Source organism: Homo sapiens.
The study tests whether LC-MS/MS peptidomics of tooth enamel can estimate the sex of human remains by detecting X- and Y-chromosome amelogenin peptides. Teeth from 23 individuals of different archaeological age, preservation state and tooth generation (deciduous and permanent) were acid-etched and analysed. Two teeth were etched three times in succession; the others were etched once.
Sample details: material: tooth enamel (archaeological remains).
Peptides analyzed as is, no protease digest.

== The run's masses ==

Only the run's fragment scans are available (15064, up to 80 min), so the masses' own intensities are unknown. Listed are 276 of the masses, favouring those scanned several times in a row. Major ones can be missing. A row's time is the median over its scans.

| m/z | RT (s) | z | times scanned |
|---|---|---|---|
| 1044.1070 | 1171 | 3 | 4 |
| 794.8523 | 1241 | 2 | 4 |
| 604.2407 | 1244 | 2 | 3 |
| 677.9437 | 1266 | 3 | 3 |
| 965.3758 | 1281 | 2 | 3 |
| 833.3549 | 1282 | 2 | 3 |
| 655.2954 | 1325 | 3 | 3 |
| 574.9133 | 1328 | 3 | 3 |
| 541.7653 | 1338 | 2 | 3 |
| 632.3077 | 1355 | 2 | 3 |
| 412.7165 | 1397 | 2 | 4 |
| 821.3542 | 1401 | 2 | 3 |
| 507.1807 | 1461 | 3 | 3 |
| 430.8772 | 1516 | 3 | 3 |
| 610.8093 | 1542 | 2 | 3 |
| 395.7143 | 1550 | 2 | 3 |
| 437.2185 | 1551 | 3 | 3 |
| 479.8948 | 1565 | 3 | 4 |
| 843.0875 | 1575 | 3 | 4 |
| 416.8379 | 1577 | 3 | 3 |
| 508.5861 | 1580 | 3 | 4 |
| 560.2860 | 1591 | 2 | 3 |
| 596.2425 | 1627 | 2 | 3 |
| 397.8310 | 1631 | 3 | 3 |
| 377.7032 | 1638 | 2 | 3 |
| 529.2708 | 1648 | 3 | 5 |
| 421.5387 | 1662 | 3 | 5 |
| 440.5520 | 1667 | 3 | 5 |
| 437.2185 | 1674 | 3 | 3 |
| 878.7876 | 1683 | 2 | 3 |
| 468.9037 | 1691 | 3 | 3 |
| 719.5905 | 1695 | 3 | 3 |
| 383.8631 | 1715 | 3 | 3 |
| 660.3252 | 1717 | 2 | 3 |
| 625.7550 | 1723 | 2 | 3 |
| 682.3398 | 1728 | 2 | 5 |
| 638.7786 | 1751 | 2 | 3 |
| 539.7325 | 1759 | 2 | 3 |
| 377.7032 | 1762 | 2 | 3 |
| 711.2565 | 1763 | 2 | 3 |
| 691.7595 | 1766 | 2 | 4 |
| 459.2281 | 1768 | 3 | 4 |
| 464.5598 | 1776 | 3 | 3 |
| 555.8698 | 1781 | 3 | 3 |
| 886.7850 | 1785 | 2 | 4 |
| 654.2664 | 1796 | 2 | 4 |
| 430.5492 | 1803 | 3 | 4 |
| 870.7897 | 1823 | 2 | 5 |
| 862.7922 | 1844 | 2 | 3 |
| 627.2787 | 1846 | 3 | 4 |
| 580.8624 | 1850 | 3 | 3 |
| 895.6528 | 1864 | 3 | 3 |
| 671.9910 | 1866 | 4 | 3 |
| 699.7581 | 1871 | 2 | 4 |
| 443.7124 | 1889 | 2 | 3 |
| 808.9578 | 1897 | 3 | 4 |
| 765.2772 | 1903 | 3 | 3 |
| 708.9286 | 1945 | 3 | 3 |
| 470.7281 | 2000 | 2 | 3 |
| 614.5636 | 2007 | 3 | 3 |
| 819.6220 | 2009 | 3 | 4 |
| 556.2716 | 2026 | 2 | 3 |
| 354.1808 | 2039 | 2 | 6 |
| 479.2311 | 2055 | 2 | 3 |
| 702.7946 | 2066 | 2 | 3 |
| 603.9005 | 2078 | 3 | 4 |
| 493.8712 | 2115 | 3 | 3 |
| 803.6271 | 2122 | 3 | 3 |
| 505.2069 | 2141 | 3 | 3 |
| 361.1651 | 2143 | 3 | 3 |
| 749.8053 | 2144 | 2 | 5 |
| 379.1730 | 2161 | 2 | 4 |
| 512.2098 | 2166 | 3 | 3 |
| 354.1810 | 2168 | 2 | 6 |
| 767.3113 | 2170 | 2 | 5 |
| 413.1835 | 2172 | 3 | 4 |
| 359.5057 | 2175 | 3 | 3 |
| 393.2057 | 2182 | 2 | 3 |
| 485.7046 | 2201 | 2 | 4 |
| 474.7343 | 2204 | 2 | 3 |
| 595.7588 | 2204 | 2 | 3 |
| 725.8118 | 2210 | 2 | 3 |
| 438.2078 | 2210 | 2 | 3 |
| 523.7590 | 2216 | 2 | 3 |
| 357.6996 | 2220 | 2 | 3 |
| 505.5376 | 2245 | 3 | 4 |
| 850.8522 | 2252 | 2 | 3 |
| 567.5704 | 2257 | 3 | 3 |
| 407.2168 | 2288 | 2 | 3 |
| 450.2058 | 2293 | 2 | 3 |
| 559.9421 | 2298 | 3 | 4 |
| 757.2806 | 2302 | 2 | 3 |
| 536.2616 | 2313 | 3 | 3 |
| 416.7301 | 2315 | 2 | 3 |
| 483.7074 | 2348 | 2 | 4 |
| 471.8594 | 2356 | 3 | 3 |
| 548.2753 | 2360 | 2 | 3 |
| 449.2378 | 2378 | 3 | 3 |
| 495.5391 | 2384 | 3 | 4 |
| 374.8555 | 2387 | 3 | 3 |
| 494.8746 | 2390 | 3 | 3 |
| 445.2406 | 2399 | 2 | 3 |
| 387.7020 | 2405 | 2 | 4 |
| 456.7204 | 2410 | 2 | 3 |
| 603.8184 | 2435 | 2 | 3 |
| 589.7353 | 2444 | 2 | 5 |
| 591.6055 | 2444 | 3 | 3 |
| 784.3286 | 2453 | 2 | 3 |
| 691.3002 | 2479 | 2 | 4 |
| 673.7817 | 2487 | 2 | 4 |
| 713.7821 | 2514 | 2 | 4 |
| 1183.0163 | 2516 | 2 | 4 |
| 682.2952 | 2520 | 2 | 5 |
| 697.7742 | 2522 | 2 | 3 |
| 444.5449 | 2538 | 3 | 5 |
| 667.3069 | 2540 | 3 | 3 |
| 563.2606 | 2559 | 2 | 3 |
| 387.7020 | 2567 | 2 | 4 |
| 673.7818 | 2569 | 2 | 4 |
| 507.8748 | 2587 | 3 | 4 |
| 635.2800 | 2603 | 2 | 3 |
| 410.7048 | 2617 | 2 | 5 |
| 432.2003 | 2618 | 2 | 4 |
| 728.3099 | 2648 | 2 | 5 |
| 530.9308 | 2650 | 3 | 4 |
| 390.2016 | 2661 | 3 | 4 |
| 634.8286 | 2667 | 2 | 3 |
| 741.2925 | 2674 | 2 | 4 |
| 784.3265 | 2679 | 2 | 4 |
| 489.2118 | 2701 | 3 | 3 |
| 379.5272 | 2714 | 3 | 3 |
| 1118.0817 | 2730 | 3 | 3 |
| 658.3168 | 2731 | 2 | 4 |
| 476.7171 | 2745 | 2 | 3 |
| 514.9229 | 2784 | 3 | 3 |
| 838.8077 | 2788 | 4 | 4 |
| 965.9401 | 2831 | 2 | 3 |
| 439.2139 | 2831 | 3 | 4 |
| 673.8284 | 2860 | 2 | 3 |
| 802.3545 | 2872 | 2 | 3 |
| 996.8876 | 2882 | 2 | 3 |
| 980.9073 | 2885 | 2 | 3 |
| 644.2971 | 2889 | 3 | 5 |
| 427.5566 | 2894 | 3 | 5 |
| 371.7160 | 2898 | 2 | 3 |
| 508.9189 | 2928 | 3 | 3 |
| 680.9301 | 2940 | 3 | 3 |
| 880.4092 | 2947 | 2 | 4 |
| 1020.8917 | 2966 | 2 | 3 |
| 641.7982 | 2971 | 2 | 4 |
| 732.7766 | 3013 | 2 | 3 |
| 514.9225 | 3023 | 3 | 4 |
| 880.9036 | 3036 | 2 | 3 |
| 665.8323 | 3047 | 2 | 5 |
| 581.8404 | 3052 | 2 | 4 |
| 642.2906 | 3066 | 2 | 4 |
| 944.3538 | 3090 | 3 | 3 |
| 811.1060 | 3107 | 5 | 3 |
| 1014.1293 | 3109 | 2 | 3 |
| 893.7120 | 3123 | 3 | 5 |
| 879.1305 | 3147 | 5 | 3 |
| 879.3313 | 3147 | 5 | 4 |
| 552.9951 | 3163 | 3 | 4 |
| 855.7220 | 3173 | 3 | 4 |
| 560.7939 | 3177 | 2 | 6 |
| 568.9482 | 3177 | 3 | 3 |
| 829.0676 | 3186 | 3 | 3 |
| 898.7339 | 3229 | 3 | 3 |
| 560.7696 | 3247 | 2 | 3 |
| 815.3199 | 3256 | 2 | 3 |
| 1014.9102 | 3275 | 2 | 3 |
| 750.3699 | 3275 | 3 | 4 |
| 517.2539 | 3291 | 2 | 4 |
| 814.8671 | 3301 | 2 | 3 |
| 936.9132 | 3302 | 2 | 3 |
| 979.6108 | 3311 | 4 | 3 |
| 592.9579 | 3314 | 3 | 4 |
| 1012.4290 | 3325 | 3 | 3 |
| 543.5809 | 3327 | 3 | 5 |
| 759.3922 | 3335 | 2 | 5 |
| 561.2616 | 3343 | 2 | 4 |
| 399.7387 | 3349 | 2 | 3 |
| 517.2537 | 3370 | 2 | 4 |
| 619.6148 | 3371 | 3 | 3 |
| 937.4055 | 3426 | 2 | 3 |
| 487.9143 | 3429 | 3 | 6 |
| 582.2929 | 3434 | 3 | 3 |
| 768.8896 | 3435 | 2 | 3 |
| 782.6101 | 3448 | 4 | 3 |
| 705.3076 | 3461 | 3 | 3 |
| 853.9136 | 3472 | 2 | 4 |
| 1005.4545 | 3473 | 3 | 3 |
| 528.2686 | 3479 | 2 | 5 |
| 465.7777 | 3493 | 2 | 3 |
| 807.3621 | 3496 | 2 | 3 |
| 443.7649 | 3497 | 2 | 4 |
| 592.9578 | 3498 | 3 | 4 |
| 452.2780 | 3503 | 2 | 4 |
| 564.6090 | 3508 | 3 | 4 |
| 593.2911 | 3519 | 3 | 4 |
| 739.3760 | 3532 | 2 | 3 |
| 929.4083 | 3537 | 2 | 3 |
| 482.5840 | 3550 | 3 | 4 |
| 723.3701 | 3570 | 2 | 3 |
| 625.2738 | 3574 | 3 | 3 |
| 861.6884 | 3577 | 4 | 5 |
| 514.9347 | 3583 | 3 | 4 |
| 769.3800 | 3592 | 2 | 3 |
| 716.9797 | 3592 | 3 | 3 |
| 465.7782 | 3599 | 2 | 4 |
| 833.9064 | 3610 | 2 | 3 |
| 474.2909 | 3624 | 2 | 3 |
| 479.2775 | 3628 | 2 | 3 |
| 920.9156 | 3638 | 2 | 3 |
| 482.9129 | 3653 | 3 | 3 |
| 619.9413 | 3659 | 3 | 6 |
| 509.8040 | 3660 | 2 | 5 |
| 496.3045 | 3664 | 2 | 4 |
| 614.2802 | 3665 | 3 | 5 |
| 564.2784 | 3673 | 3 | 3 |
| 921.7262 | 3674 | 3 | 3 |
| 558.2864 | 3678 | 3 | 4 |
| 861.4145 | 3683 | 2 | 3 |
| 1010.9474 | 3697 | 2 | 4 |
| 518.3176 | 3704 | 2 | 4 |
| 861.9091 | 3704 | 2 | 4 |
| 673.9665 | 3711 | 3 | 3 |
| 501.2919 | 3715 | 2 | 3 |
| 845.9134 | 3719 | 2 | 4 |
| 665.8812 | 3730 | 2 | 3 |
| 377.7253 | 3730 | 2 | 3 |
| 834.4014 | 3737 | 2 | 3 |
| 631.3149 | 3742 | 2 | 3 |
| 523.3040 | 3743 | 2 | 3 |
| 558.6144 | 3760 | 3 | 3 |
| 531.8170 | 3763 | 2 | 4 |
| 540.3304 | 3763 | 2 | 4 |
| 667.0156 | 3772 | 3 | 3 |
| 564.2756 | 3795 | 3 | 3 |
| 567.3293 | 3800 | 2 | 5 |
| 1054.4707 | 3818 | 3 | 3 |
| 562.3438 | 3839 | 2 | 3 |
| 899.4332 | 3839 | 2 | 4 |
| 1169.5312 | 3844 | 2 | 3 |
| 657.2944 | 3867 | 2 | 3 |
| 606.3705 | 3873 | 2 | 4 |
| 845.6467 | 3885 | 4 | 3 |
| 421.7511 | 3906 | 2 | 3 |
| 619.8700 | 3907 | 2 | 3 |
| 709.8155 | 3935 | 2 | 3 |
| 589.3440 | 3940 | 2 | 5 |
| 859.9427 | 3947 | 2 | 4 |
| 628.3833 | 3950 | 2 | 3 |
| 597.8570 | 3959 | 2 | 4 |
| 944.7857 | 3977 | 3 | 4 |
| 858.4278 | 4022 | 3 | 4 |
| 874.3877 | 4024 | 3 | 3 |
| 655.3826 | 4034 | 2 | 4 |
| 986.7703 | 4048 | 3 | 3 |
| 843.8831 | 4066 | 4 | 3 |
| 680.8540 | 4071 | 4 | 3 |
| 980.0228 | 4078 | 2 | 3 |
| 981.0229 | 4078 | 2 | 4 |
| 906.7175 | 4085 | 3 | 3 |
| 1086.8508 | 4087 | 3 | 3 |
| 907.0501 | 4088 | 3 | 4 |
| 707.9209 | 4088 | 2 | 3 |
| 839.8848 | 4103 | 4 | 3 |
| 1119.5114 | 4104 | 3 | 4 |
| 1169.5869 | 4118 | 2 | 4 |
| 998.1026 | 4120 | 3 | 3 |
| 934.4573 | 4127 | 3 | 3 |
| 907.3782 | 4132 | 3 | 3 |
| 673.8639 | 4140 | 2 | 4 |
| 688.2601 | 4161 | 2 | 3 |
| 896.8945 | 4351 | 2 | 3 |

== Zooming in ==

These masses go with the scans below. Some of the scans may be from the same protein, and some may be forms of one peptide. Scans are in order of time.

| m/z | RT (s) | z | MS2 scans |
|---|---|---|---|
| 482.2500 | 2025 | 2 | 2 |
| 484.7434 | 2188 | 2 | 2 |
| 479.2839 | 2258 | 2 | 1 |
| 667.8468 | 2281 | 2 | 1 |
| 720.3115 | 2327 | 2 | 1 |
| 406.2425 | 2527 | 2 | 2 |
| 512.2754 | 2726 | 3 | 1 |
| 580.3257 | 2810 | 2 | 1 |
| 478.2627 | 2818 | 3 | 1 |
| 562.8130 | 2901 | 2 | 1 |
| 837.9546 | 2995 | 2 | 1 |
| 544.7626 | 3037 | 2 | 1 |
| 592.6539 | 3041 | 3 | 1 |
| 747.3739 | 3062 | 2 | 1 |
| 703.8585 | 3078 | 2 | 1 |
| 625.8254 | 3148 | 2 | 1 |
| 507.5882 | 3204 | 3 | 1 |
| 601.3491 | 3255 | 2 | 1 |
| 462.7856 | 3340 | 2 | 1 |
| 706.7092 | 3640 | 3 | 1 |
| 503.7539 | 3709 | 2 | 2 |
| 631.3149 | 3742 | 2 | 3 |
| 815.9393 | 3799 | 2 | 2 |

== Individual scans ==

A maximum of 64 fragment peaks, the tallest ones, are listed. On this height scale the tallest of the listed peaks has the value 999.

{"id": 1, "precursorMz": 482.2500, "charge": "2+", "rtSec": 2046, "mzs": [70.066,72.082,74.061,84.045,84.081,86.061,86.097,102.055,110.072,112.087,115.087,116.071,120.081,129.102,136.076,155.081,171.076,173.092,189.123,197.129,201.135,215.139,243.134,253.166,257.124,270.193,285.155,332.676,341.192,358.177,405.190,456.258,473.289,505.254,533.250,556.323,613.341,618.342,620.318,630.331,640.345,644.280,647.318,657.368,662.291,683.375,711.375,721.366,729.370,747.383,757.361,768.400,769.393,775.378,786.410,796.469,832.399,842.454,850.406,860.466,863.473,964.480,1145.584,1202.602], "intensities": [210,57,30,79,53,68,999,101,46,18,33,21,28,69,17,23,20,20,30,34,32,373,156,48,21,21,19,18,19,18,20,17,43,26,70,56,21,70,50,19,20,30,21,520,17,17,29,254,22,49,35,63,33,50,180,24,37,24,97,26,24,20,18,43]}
Matches:
1) LETM[Oxidation]RQLG 99%
Protein: Ameloblastin (AMBN, Q9NP70)
Ions assigned:
ion	m/z
imm(L/I)	86.097
y6-CH4SO	657.368
a2	215.139
y6	721.366
y7-CH4SO	786.410
b2	243.134
imm(E)	102.055
y7	850.406
imm(E-H2O)	84.045
internal TM[Oxidation]RQ	533.250
y5-CH4SO	556.323
y5	620.318
b6	775.378
a6	747.383
y7-H2O	832.399
b6-H2O	757.361
y2	189.123
imm(T)	74.061
b6-CH4SO	711.375
b5	647.318
internal TM[Oxidation]R	405.190
imm(R-NH3)	112.087
y4-NH3	456.258

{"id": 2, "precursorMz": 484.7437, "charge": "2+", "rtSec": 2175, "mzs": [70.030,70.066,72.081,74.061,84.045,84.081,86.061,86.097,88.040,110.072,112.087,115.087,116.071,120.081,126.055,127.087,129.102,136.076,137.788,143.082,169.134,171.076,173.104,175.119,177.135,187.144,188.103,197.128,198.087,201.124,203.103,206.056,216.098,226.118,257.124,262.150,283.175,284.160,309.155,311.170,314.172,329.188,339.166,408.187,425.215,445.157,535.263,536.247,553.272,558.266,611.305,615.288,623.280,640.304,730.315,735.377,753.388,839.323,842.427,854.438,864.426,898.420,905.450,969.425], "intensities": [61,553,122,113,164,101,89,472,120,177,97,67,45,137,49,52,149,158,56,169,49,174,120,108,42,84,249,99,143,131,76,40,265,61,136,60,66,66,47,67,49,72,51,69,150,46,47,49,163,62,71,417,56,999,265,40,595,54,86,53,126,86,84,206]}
Matches:
1) NTLSQYSR 99%
Protein: Ameloblastin (AMBN, Q9NP70)
Ions assigned:
ion	m/z
y5	640.304
y6	753.388
imm(L/I)	86.097
b2	216.098
a2	188.103
imm(Q-NH3)	84.045
y4	553.272
imm(Y)	136.076
y3	425.215
b2-H2O	198.087
internal LS	201.124
imm(T)	74.061
y1	175.119
imm(R-NH3)	112.087
y3-NH3	408.187
b3-H2O	311.170
y2	262.150
y5-NH3	623.280
y7	854.438
y4-NH3	536.247
y4-H2O	535.263
y6-H2O	735.377

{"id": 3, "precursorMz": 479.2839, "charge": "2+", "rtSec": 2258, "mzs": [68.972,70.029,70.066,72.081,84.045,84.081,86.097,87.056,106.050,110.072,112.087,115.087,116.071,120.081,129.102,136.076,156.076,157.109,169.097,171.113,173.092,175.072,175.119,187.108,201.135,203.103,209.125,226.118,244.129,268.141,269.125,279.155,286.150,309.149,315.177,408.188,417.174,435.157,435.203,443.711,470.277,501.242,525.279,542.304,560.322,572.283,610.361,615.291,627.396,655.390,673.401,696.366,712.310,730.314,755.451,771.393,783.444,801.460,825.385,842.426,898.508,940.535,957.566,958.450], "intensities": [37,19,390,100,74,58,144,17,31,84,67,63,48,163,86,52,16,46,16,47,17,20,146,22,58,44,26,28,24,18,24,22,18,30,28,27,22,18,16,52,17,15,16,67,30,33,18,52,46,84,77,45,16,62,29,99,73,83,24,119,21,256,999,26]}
Matches:
1) RQLGSLQR 99%
Protein: Ameloblastin (AMBN, Q9NP70)
Ions assigned:
ion	m/z
prec	957.566
y1	175.119
imm(L/I)	86.097
b6	655.390
y7	801.460
y6	673.401
imm(Q-NH3)	84.045
b7	783.444
imm(R-NH3)	112.087
b5	542.304
a6	627.396
y1-H2O	157.109
y5	560.322
a7	755.451
y2-NH3	286.150
b2-NH3	268.141
prec-H2O²⁺	470.277
b5-NH3	525.279

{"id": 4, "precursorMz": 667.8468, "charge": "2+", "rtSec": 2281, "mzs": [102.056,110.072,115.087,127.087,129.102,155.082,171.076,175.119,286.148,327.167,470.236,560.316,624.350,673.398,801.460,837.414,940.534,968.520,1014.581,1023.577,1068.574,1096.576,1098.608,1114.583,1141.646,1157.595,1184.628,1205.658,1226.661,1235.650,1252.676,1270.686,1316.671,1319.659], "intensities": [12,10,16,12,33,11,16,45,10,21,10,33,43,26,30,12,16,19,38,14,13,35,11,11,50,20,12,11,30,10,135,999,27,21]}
Relative to scan 3, this peptide measures about 377.13 Da heavier. Shared peaks include scan 3's y1, y5, y6 and y7.
Matches:
1) ETM[Oxidation]RQLGSLQR 90%
Protein: Ameloblastin (AMBN, Q9NP70)
Ions assigned:
ion	m/z
y10-CH4SO	1141.646
y1	175.119
b10-CH4SO	1096.576
y5	560.316
y7	801.460
y6	673.398
b9-CH4SO	968.520
y8-NH3	940.534
a1	102.056
y10	1205.658
b4-CH4SO	470.236
y2-NH3	286.148

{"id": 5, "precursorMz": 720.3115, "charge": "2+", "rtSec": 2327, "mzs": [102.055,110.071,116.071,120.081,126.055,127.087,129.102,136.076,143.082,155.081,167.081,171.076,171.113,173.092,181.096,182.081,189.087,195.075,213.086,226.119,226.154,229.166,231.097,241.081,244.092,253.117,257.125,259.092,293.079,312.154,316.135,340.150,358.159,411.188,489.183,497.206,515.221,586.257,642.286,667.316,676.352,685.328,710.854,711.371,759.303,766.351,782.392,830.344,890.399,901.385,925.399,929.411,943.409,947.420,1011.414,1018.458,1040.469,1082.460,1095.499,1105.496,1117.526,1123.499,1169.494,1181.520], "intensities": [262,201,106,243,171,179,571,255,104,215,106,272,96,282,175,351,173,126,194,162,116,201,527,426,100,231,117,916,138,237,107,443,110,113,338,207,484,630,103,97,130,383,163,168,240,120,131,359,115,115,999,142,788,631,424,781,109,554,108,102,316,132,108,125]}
Matches:
1) EEVAGGREDPM[Oxidation]AY 99%
Protein: Ameloblastin (AMBN, Q9NP70)
Ions assigned:
ion	m/z
b9-H2O	925.399
b2	259.092
b9	943.409
y10-CH4SO	1018.458
y9-CH4SO	947.420
y10	1082.460
a2	231.097
b3-H2O	340.150
b2-H2O	241.081
y9	1011.414
y1	182.081
y11-CH4SO	1117.526
a1	102.055
imm(Y)	136.076
y2	253.117
y4	497.206
internal DP	213.086
b11-CH4SO	1123.499
y11	1181.520
y8-CH4SO	890.399
b4-H2O	411.188
b3	358.159
b10	1040.469
b11-H2O	1169.494
internal PM[Oxidation]A	316.135
internal VA	171.113

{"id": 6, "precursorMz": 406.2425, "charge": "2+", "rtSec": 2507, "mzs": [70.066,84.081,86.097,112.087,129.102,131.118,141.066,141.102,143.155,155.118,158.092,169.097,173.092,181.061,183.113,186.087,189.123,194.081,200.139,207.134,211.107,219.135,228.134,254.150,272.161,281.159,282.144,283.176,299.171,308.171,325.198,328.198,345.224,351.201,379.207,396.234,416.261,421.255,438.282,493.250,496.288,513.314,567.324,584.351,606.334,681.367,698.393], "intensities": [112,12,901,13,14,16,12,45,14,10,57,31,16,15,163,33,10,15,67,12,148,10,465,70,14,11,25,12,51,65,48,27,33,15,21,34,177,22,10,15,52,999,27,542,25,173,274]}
Matches:
1) LNAPARLG 99%
Protein: Ameloblastin (AMBN, Q9NP70)
Ions assigned:
ion	m/z
y5	513.314
imm(L/I)	86.097
y6	584.351
b2	228.134
y7	698.393
y4	416.261
y7-NH3	681.367
b2-NH3	211.107
imm(P)	70.066
a2	200.139
internal NA-CO	158.092
y5-NH3	496.288
b3	299.171
internal PAR	325.198
internal AP-CO	141.102
internal APAR	396.234
y3	345.224
internal NA	186.087
internal AP	169.097
y3-NH3	328.198
y6-NH3	567.324
b3-NH3	282.144
b6-NH3	606.334
imm(R-NH3)	112.087
b3-H2O	281.159
internal PARL	438.282
y2	189.123

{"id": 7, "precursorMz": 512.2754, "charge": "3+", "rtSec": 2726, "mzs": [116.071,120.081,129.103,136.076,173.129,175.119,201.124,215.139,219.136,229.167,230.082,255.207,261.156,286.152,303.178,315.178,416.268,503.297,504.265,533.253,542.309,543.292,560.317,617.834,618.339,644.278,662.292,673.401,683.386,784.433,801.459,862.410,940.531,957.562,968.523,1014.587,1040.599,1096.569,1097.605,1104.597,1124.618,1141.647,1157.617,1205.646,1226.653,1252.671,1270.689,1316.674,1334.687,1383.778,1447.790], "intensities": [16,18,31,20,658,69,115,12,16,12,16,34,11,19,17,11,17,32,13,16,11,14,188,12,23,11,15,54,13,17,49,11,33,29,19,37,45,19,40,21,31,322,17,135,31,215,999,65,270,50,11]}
Relative to scan 4, this peptide measures about 200.13 Da heavier. Shared peaks include scan 4's y1, y5, y6, y7 and y10.
Matches:
1) SLETM[Oxidation]RQLGSLQR 90%
Protein: Ameloblastin (AMBN, Q9NP70)
Ions assigned:
ion	m/z
y11-CH4SO	1270.689
a2	173.129
y10-CH4SO	1141.647
y11	1334.687
y5	560.317
y10	1205.646
b2	201.124
y1	175.119
y11-H2O	1316.674
y6	673.401
y12-CH4SO	1383.778
y7	801.459
y9-CH4SO	1040.599
y8-NH3	940.531
y4	503.297
y8	957.562
y9	1104.597
b9-CH4SO	968.523
y2-NH3	286.152
y7-NH3	784.433
y2	303.178
internal TM[Oxidation]RQ	533.253
y5-NH3	543.292
y5-H2O	542.309
b7	862.410

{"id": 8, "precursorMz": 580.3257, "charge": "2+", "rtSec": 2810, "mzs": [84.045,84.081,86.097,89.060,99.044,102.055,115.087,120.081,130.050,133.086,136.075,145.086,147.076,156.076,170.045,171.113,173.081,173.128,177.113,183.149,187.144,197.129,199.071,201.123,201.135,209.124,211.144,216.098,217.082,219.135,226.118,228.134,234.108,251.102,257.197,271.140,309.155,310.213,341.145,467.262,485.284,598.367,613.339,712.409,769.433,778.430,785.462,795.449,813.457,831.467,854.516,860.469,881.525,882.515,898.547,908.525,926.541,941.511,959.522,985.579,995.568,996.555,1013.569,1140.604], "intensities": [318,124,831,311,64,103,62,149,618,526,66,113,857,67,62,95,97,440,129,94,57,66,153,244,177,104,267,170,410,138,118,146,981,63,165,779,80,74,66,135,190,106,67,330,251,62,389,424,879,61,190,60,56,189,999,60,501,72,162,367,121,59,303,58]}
Matches:
1) SLQRLNTLSQ 99%
Protein: Ameloblastin (AMBN, Q9NP70)
Ions assigned:
ion	m/z
a8	898.547
y2	234.108
b7	813.457
y1	147.076
imm(L/I)	86.097
y1-NH3	130.050
b8	926.541
a2	173.128
b7-H2O	795.449
y2-NH3	217.082
a7	785.462
a9	985.579
b6	712.409
imm(Q-NH3)	84.045
b9	1013.569
b2	201.123
b4	485.284
y2-H2O	216.098
y8	959.522
internal LN	228.134
b9-H2O	995.568
b5	598.367
y8-H2O	941.511
y7	831.467
b8-H2O	908.525
b9-NH3	996.555

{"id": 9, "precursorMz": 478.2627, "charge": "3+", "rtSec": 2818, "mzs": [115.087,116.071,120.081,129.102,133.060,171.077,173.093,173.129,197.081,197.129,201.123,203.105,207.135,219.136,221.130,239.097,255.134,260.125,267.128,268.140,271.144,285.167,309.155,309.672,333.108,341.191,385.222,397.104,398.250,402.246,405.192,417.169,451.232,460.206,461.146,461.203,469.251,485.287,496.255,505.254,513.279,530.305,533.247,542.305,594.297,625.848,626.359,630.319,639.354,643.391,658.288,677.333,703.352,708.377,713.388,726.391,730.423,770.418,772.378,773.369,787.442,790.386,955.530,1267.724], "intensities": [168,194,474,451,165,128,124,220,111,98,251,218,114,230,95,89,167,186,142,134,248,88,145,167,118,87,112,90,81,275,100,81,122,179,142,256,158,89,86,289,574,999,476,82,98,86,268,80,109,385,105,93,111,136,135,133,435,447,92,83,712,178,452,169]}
Matches:
1) TM[Oxidation]RQLGSLQRLN 99%
Protein: Ameloblastin (AMBN, Q9NP70)
Ions assigned:
ion	m/z
y4	530.305
y7	787.442
y4-NH3	513.279
b4	533.247
y7-NH3	770.418
y6	730.423
y5	643.391
a4	505.254
y3	402.246
y5-NH3	626.359
internal SL	201.123
internal SL-CO	173.129
b7	790.386
y11-CH4SO	1267.724
y1	133.060
b4-CH4SO	469.251
b4²⁺	267.128
y6-NH3	713.388
b7-CH4SO	726.391
y3-NH3	385.222
b6	703.352
b6-CH4SO	639.354
b3	405.192
b7-H2O	772.378
internal SLQR	485.287
internal RQ	285.167
b3-CH4SO	341.191
b7-NH3	773.369
internal RQL	398.250

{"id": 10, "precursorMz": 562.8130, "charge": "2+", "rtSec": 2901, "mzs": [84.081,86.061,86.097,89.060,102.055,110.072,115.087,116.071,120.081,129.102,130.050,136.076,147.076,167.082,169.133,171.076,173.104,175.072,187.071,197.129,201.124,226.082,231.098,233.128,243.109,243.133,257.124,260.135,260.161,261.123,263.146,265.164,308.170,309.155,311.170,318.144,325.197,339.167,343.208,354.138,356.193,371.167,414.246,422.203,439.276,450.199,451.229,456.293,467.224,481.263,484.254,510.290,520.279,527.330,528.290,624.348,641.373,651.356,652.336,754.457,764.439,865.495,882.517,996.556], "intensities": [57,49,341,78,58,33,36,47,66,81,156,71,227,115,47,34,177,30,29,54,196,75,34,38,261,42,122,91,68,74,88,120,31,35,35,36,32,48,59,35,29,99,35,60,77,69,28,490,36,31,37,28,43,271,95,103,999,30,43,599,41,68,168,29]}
Matches:
1) GANQLNAPARL 99%
Protein: Ameloblastin (AMBN, Q9NP70)
Ions assigned:
ion	m/z
y6	641.373
y7	754.457
y4	456.293
imm(L/I)	86.097
y5	527.330
b3	243.109
y8	882.517
y6-NH3	624.348
b4	371.167
b3-NH3	226.082
y8-NH3	865.495
b5	484.254
b5-NH3	467.224
b4-NH3	354.138
internal PAR	325.197
internal NQL	356.193
y9	996.556

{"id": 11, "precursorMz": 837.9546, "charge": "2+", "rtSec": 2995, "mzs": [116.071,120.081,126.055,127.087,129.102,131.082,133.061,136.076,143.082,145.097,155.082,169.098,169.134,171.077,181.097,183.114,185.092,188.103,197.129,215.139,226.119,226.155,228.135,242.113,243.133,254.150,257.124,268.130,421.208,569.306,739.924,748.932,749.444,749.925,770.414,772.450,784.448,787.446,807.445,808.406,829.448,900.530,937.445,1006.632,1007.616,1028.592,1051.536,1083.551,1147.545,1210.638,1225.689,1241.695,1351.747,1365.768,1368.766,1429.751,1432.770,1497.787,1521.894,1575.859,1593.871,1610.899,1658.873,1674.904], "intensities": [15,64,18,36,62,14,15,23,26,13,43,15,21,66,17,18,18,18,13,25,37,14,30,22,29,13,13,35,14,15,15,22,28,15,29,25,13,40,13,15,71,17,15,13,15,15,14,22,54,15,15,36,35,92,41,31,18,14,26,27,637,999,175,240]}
Compared with scan 1, this peptide measures about 711.41 Da heavier. Recurring here: scan 1's b2. Moved by the same mass: scan 1's y2 to 900.530 (y8 here), y6 to 1432.770 (y12 here).
Matches:
1) LETM[Oxidation]RQLGSLQRLN 90%
Protein: Ameloblastin (AMBN, Q9NP70)
Ions assigned:
ion	m/z
prec	1674.904
b12-CH4SO	1365.768
prec-NH3²⁺	829.448
y12-CH4SO	1368.766
y7	787.446
b12	1429.751
y2-H2O	228.135
y7-NH3	770.414
b2	243.133
a2	215.139
y12	1432.770
y8	900.530
y9	1028.592
y1	133.061

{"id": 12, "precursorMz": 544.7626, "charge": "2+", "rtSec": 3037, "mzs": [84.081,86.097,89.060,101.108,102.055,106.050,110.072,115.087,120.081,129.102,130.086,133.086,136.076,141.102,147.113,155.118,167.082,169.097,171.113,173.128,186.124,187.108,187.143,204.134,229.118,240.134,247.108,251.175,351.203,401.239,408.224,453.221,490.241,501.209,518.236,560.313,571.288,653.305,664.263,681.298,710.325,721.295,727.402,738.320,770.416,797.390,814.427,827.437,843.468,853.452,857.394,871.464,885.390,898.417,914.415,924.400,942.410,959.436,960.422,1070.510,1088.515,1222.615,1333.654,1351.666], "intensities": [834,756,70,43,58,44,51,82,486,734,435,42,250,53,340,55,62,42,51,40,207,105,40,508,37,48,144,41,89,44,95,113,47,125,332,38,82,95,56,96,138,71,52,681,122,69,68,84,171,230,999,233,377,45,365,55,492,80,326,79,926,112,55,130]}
Matches:
1) [Gln->pyro-Glu]-QYSRYGFGK 99%
Protein: Ameloblastin (AMBN, Q9NP70)
Ions assigned:
ion	m/z
a7	857.394
prec	1088.515
imm(K-NH3)	84.081
y1-H2O	129.102
b6	738.320
y2	204.134
b8	942.410
imm(F)	120.081
y1-NH3	130.086
b7	885.390
a8	914.415
y1	147.113
b4	518.236
imm(Y)	136.076
y2-H2O	186.124
a2	247.108
a6	710.325
b4-NH3	501.209
y2-NH3	187.108
b5	681.298
y4	408.224
a5	653.305
y3	351.203
y5	571.288
b6-NH3	721.295
y7-NH3	797.390
y7	814.427
b8-H2O	924.400
a4	490.241
imm(K)	101.108

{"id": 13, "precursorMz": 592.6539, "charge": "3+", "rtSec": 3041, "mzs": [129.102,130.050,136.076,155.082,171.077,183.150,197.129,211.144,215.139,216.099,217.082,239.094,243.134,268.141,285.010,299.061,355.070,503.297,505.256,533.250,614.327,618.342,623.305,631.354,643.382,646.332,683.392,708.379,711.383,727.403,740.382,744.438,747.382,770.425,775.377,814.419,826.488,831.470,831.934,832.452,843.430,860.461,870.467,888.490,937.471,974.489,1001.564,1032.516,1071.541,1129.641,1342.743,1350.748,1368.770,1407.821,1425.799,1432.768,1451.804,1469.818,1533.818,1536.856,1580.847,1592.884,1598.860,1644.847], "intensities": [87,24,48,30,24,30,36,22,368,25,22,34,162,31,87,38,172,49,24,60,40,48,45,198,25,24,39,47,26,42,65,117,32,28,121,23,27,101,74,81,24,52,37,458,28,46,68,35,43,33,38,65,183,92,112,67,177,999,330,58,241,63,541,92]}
Against scan 11, this peptide measures about 101.05 Da heavier. Shared peaks include that scan's b2. Shifted by that mass: scan 11's y7 to 888.490 (y8 here), y9 to 1129.641 (y10 here), y12 to 1533.818 (y13 here).
Matches:
1) LETM[Oxidation]RQLGSLQRLNT 99%
Protein: Ameloblastin (AMBN, Q9NP70)
Ions assigned:
ion	m/z
y13-CH4SO	1469.818
y14-CH4SO	1598.860
y8	888.490
a2	215.139
y13	1533.818
y5	631.354
y12-CH4SO	1368.770
b2	243.134
b6	775.377
y6	744.438
y7	831.470
y14-H2O	1644.847
y14²⁺	831.934
y12	1432.768
b14-CH4SO	1592.884
internal TM[Oxidation]RQ	533.250
y4	503.297
y12-NH3²⁺	708.379
y5-NH3	614.327
b9	1032.516
y10	1129.641
a6	747.382
b6-CH4SO	711.383
y2-H2O	216.099
y2-NH3	217.082

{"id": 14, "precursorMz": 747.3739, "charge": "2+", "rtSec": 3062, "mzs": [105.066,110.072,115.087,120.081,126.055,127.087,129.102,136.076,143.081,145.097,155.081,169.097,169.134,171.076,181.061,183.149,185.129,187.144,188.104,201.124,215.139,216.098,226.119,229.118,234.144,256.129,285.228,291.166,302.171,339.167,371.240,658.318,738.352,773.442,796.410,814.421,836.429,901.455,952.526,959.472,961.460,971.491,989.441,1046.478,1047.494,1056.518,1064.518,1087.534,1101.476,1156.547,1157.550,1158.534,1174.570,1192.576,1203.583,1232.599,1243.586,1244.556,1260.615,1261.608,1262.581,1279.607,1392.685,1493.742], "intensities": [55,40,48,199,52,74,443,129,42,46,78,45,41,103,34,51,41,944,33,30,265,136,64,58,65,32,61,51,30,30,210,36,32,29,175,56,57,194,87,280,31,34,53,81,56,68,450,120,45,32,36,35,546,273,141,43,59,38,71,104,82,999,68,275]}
Matches:
1) TLSQYSRYGFGKS 99%
Protein: Ameloblastin (AMBN, Q9NP70)
Ions assigned:
ion	m/z
y11	1279.607
a2	187.144
y10-H2O	1174.570
y9	1064.518
prec	1493.742
y10	1192.576
b2	215.139
imm(F)	120.081
y8	901.455
y7-H2O	796.410
b10	1203.583
internal SQ	216.098
imm(Y)	136.076
y11-H2O	1261.608
y11-NH3	1262.581
b11	1260.615
b9	1056.518
y12	1392.685
y2	234.144
b11-NH3	1243.586
b7	836.429
y9-NH3	1047.494
y7	814.421
y3	291.166
a11	1232.599
y6	658.318
internal SQ-CO	188.104
internal LS	201.124
b3	302.171

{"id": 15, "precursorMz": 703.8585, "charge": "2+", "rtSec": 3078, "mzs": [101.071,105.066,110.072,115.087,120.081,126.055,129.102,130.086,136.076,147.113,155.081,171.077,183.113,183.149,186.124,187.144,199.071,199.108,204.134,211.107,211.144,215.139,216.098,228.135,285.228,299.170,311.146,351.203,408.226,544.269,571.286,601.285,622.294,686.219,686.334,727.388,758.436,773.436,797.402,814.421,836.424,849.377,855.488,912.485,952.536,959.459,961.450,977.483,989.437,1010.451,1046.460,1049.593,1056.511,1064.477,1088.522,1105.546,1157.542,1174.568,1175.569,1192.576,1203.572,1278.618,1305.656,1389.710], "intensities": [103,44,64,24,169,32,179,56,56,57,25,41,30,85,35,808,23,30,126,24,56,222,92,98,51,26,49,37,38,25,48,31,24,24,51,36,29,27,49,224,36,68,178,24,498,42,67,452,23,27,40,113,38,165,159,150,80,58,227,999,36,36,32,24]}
Relative to scan 14, this peptide measures about 87.03 Da lighter. Shared peaks include that scan's b2, b7, b9 and b10. Shifted by that mass: that scan's y2 to 147.113 (y1 here), y3 to 204.134 (y2 here), y6 to 571.286 (y5 here), y7 to 727.388 (y6 here), y8 to 814.421 (y7 here).
Matches:
1) TLSQYSRYGFGK 99%
Protein: Ameloblastin (AMBN, Q9NP70)
Ions assigned:
ion	m/z
y10	1192.576
a2	187.144
y8	977.483
y7	814.421
b2	215.139
y1-H2O	129.102
imm(F)	120.081
y9-NH3	1088.522
y9	1105.546
y2	204.134
imm(Q)	101.071
internal SQ	216.098
y10-H2O	1174.568
y1	147.113
imm(Y)	136.076
y1-NH3	130.086
y5	571.286
y4	408.226
b9	1056.511
y3	351.203
b7	836.424
y6	727.388
b10	1203.572
y2-H2O	186.124
y11	1305.656
y9-H2O²⁺	544.269
b11-NH3²⁺	622.294

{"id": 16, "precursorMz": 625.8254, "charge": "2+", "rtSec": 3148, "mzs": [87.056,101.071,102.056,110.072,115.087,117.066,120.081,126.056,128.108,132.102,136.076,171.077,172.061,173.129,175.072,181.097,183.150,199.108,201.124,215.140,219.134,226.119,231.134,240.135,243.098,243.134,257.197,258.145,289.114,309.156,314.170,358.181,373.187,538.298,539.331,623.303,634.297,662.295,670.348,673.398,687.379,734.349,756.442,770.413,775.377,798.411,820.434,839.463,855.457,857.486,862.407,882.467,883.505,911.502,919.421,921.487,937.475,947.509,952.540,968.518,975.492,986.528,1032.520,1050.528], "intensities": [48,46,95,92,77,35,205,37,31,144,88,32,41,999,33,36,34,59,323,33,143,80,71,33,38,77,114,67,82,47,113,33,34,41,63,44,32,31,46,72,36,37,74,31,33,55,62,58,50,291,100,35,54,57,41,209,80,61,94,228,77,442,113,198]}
Compared with scan 7, the neutral mass is about 284.17 Da lighter. The peaks in common include scan 7's b2 and b7. Moved by the same mass: scan 7's y4 to 219.134 (y2 here), y8 to 673.398 (y6 here), y9 to 820.434 (y7 here), y10 to 921.487 (y8 here), y11 to 1050.528 (y9 here).
Matches:
1) SLETM[Oxidation]RQLGSL 99%
Protein: Ameloblastin (AMBN, Q9NP70)
Ions assigned:
ion	m/z
a2	173.129
y9-CH4SO	986.528
b2	201.124
y8-CH4SO	857.486
b9-CH4SO	968.518
y8	921.487
y9	1050.528
y1	132.102
y2	219.134
b9	1032.520
b7	862.407
imm(E)	102.056
internal LE	243.134
b8	975.492
y7-CH4SO	756.442
y6	673.398
y3-H2O	258.145
y7	820.434
b8-CH4SO	911.502
b7-CH4SO	798.411
imm(Q)	101.071
b6-CH4SO	670.348
b6	734.349
internal LE-CO	215.140

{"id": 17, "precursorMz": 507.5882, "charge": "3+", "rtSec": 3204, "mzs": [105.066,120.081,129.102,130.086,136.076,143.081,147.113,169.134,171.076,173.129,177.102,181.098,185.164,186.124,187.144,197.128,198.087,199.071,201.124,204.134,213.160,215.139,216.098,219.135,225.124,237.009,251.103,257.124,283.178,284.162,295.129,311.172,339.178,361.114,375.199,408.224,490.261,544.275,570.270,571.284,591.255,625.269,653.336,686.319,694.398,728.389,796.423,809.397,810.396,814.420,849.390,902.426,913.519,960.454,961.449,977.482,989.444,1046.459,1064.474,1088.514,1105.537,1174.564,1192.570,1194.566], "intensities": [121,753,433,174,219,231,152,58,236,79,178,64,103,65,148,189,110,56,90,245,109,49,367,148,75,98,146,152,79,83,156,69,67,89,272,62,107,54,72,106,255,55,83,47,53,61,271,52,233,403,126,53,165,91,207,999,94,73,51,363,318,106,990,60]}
Against scan 15, the neutral mass is about 114.04 Da heavier. Recurring here: scan 15's y1, y2, y4, y5, y7, y8, y9 and y10.
Matches:
1) NTLSQYSRYGFGK 99%
Protein: Ameloblastin (AMBN, Q9NP70)
Ions assigned:
ion	m/z
y8	977.482
y10	1192.570
imm(F)	120.081
y1-H2O	129.102
y7	814.420
b2	216.098
y9-NH3	1088.514
y9	1105.537
y2	204.134
imm(Y)	136.076
internal TL-H2O	197.128
y1-NH3	130.086
y1	147.113
internal TL-CO	187.144
internal YS	251.103
b2-H2O	198.087
y10-H2O	1174.564
y5	571.284
y8-NH3	960.454
internal LS	201.124
y11²⁺	653.336
internal LS-CO	173.129
internal YSRY	570.270
b3-H2O	311.172
y2-H2O	186.124
y4	408.224
b2-NH3	199.071
b5	544.275
internal TL	215.139

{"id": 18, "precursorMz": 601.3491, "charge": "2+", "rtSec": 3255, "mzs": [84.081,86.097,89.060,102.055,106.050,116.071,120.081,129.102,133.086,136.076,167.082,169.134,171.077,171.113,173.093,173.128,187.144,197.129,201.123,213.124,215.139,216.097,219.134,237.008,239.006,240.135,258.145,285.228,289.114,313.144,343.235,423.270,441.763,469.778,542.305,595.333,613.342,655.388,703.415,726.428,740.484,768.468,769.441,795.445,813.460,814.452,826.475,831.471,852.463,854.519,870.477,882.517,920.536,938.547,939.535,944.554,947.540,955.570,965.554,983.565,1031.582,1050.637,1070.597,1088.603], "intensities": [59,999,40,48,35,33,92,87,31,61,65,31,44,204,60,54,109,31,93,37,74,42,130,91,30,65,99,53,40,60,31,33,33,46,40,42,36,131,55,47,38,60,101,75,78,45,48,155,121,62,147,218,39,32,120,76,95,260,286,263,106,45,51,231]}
Matches:
1) LGSLQRLNTLS 99%
Protein: Ameloblastin (AMBN, Q9NP70)
Ions assigned:
ion	m/z
imm(L/I)	86.097
b9-H2O	965.554
b9	983.565
a9	955.570
y10	1088.603
b8	882.517
b2	171.113
y7	831.471
b6	655.388
y2	219.134
internal TL-CO	187.144
y9	1031.582
b3	258.145
y2-H2O	201.123
y7-H2O	813.460
y8	944.554
internal TL	215.139
b3-H2O	240.135
a8	854.519
b7	768.468
y6	703.415
y10-H2O	1070.597
internal NT	216.097
a7	740.484
y1	106.050
b8²⁺	441.763
internal TL-H2O	197.129

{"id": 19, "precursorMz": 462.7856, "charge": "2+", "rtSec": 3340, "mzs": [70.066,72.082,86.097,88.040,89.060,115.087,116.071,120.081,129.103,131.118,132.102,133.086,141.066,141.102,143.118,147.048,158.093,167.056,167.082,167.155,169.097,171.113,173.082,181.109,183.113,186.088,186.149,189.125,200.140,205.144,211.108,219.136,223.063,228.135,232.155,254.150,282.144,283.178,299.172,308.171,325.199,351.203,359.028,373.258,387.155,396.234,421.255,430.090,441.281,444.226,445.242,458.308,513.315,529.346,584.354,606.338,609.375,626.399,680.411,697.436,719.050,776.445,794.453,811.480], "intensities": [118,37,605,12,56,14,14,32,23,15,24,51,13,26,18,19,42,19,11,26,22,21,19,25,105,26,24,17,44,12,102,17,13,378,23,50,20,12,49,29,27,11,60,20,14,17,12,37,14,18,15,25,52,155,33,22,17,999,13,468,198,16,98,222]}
Against scan 6, this peptide measures about 113.09 Da heavier. The peaks in common include scan 6's b2 and b3. Moved by the same mass: scan 6's y3 to 458.308 (y4 here), y4 to 529.346 (y5 here), y5 to 626.399 (y6 here), y6 to 697.436 (y7 here), y7 to 811.480 (y8 here).
Matches:
1) LNAPARLGI 99%
Protein: Ameloblastin (AMBN, Q9NP70)
Ions assigned:
ion	m/z
y6	626.399
imm(L/I)	86.097
y7	697.436
b2	228.135
y8	811.480
y5	529.346
imm(P)	70.066
b2-NH3	211.108
y8-NH3	794.453
b3	299.172
a2	200.140
internal NA-CO	158.093
internal PAR	325.199
internal NA	186.088
internal AP-CO	141.102
y4	458.308
y1	132.102
b6-NH3	606.338
internal AP	169.097
y2-H2O	171.113
b3-NH3	282.144
internal APAR	396.234
y2	189.125
y6-NH3	609.375
b8-NH3	776.445
y4-NH3	441.281
y7-NH3	680.411

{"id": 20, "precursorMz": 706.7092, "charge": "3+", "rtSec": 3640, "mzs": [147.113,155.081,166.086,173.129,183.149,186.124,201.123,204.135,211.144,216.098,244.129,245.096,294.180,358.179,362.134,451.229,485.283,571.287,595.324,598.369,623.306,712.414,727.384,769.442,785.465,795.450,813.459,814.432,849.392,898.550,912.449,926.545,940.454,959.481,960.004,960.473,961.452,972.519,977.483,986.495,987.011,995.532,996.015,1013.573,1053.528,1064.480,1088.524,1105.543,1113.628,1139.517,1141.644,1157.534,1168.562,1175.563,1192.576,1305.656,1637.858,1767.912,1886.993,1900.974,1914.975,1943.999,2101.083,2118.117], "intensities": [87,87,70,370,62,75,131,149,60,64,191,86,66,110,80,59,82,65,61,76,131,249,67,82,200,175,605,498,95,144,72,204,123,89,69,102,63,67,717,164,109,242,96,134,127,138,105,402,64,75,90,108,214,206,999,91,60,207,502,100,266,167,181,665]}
Compared with scan 17, this peptide measures about 597.36 Da heavier. Shared peaks include scan 17's y1, y2, y5, y8, y9 and y10. Moved by the same mass: scan 17's b2 to 813.459 (b7 here), b5 to 1141.644 (b10 here).
Matches:
1) SLQRLNTLSQYSRYGFGK 99%
Protein: Ameloblastin (AMBN, Q9NP70)
Ions assigned:
ion	m/z
y10	1192.576
y8	977.483
prec	2118.117
b7	813.459
a16	1886.993
y9	1105.543
a2	173.129
b16	1914.975
b6	712.414
b15	1767.912
b8	926.545
a7	785.465
b7-H2O	795.450
b17²⁺	986.495
y2	204.135
a8	898.550
b9	1013.573
b2	201.123
y9-NH3	1088.524
y16-NH3	1900.974
y11	1305.656
b10	1141.644
y1	147.113
b4	485.283
b5	598.369
y2-H2O	186.124
y6	727.384
y5	571.287
internal NT	216.098

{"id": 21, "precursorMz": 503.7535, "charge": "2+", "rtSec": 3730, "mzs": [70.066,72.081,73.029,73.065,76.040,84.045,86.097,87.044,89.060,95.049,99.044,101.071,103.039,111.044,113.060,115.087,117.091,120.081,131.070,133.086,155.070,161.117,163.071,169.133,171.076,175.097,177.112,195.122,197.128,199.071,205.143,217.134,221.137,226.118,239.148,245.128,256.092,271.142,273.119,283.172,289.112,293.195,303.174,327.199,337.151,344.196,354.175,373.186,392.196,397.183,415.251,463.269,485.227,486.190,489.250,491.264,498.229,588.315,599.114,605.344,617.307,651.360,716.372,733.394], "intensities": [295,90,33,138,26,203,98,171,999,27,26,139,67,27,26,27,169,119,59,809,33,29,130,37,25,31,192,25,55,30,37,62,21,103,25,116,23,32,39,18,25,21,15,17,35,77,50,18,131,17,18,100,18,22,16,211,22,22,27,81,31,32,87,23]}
Matches:
1) VPFFPQQSG 99%
Protein: Ameloblastin (AMBN, Q9NP70)
Ions assigned:
ion	m/z
imm(P)	70.066
b4	491.264
imm(Q-NH3)	84.045
imm(Q)	101.071
internal PFF	392.196
y2	163.071
imm(F)	120.081
a4	463.269
imm(V)	72.081
b6	716.372
b3	344.196
b2	197.128
internal PQQ	354.175
y3-H2O	273.119
a2	169.133
internal PFFPQ	617.307
y1	76.040
y5-H2O	498.229
b5	588.315
internal FPQ	373.186
internal PFFP	489.250

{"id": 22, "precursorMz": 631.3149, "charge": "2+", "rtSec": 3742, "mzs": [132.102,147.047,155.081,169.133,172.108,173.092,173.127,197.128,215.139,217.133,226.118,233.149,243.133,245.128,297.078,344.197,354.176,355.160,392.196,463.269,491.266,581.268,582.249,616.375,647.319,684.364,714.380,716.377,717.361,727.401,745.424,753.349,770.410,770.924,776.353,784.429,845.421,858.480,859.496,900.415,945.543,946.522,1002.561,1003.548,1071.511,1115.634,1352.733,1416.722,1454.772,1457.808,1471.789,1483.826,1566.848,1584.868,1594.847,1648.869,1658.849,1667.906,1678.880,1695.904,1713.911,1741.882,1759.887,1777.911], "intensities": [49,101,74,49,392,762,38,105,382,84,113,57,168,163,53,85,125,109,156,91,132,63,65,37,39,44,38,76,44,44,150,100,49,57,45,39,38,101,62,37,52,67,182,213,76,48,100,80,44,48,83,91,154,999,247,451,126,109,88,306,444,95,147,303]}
Against scan 21, the neutral mass is about 255.12 Da heavier. The peaks in common include that scan's b2, b3, b4 and b6.
Matches:
1) VPFFPQQSGTPG 90%
Protein: Ameloblastin (AMBN, Q9NP70)
Ions assigned:
ion	m/z
y2	173.092
b4	491.266
b2	197.128
y8-H2O	753.349
a4	463.269
b3	344.197
b6	716.377
y2-H2O	155.081
a2	169.133
y9-H2O	900.415

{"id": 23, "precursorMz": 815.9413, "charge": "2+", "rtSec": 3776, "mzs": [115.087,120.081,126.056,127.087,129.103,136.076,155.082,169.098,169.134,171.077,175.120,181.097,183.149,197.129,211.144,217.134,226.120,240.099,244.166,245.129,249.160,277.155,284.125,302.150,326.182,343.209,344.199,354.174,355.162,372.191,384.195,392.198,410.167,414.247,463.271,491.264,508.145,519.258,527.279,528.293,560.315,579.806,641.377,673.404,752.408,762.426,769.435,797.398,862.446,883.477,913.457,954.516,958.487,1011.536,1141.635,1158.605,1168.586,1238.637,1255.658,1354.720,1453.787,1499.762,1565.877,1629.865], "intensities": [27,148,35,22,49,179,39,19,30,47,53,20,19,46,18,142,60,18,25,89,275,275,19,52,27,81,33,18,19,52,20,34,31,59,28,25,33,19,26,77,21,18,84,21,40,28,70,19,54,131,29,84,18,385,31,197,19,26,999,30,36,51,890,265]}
Matches:
1) LYVPFGANQLNAPAR 99%
Protein: Ameloblastin (AMBN, Q9NP70)
Ions assigned:
ion	m/z
y12	1255.658
y10	1011.536
a2	249.160
b2	277.155
y11	1158.605
imm(Y)	136.076
imm(F)	120.081
internal PF-CO	217.134
y8	883.477
internal PF	245.129
y6	641.377
y9	954.516
y3	343.209
y5	528.293
y7	769.435
y4	414.247
b8	862.446
y1	175.120
internal PFG	302.150
internal VP	197.129
y7-NH3	752.408
internal VPF	344.199
internal VP-CO	169.134
y13	1354.720
y3-NH3	326.182
y12-NH3	1238.637
internal AP	169.098
y11²⁺	579.806

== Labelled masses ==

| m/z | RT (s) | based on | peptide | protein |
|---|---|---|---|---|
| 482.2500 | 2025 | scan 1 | LETM[Oxidation]RQLG | AMBN |
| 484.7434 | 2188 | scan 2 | NTLSQYSR | AMBN |
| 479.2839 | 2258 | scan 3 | RQLGSLQR | AMBN |
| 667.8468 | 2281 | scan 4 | ETM[Oxidation]RQLGSLQR | AMBN |
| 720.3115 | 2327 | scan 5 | EEVAGGREDPM[Oxidation]AY | AMBN |
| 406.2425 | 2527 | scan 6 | LNAPARLG | AMBN |
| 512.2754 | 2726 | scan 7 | SLETM[Oxidation]RQLGSLQR | AMBN |
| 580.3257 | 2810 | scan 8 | SLQRLNTLSQ | AMBN |
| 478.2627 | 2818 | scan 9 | TM[Oxidation]RQLGSLQRLN | AMBN |
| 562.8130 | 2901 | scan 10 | GANQLNAPARL | AMBN |
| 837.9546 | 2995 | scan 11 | LETM[Oxidation]RQLGSLQRLN | AMBN |
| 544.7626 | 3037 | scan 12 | [Gln->pyro-Glu]-QYSRYGFGK | AMBN |
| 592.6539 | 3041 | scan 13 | LETM[Oxidation]RQLGSLQRLNT | AMBN |
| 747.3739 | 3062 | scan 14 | TLSQYSRYGFGKS | AMBN |
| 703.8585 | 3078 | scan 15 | TLSQYSRYGFGK | AMBN |
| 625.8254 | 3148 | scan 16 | SLETM[Oxidation]RQLGSL | AMBN |
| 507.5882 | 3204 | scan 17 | NTLSQYSRYGFGK | AMBN |
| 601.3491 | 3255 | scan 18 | LGSLQRLNTLS | AMBN |
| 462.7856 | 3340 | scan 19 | LNAPARLGI | AMBN |
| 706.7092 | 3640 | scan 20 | SLQRLNTLSQYSRYGFGK | AMBN |
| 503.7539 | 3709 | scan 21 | VPFFPQQSG | AMBN |
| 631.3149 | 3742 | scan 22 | VPFFPQQSGTPG | AMBN |
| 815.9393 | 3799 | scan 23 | LYVPFGANQLNAPAR | AMBN |

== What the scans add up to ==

- Scans 1, 2, 3, 4, 5, 6, 7, 8, 9, 10, 11, 12, 13, 14, 15, 16, 17, 18, 19, 20, 21, 22 and 23: 23 peptides of Ameloblastin (AMBN, Q9NP70). These scans cover residues 27-38, 43-70, 242-259 and 263-275 of its 447 residues.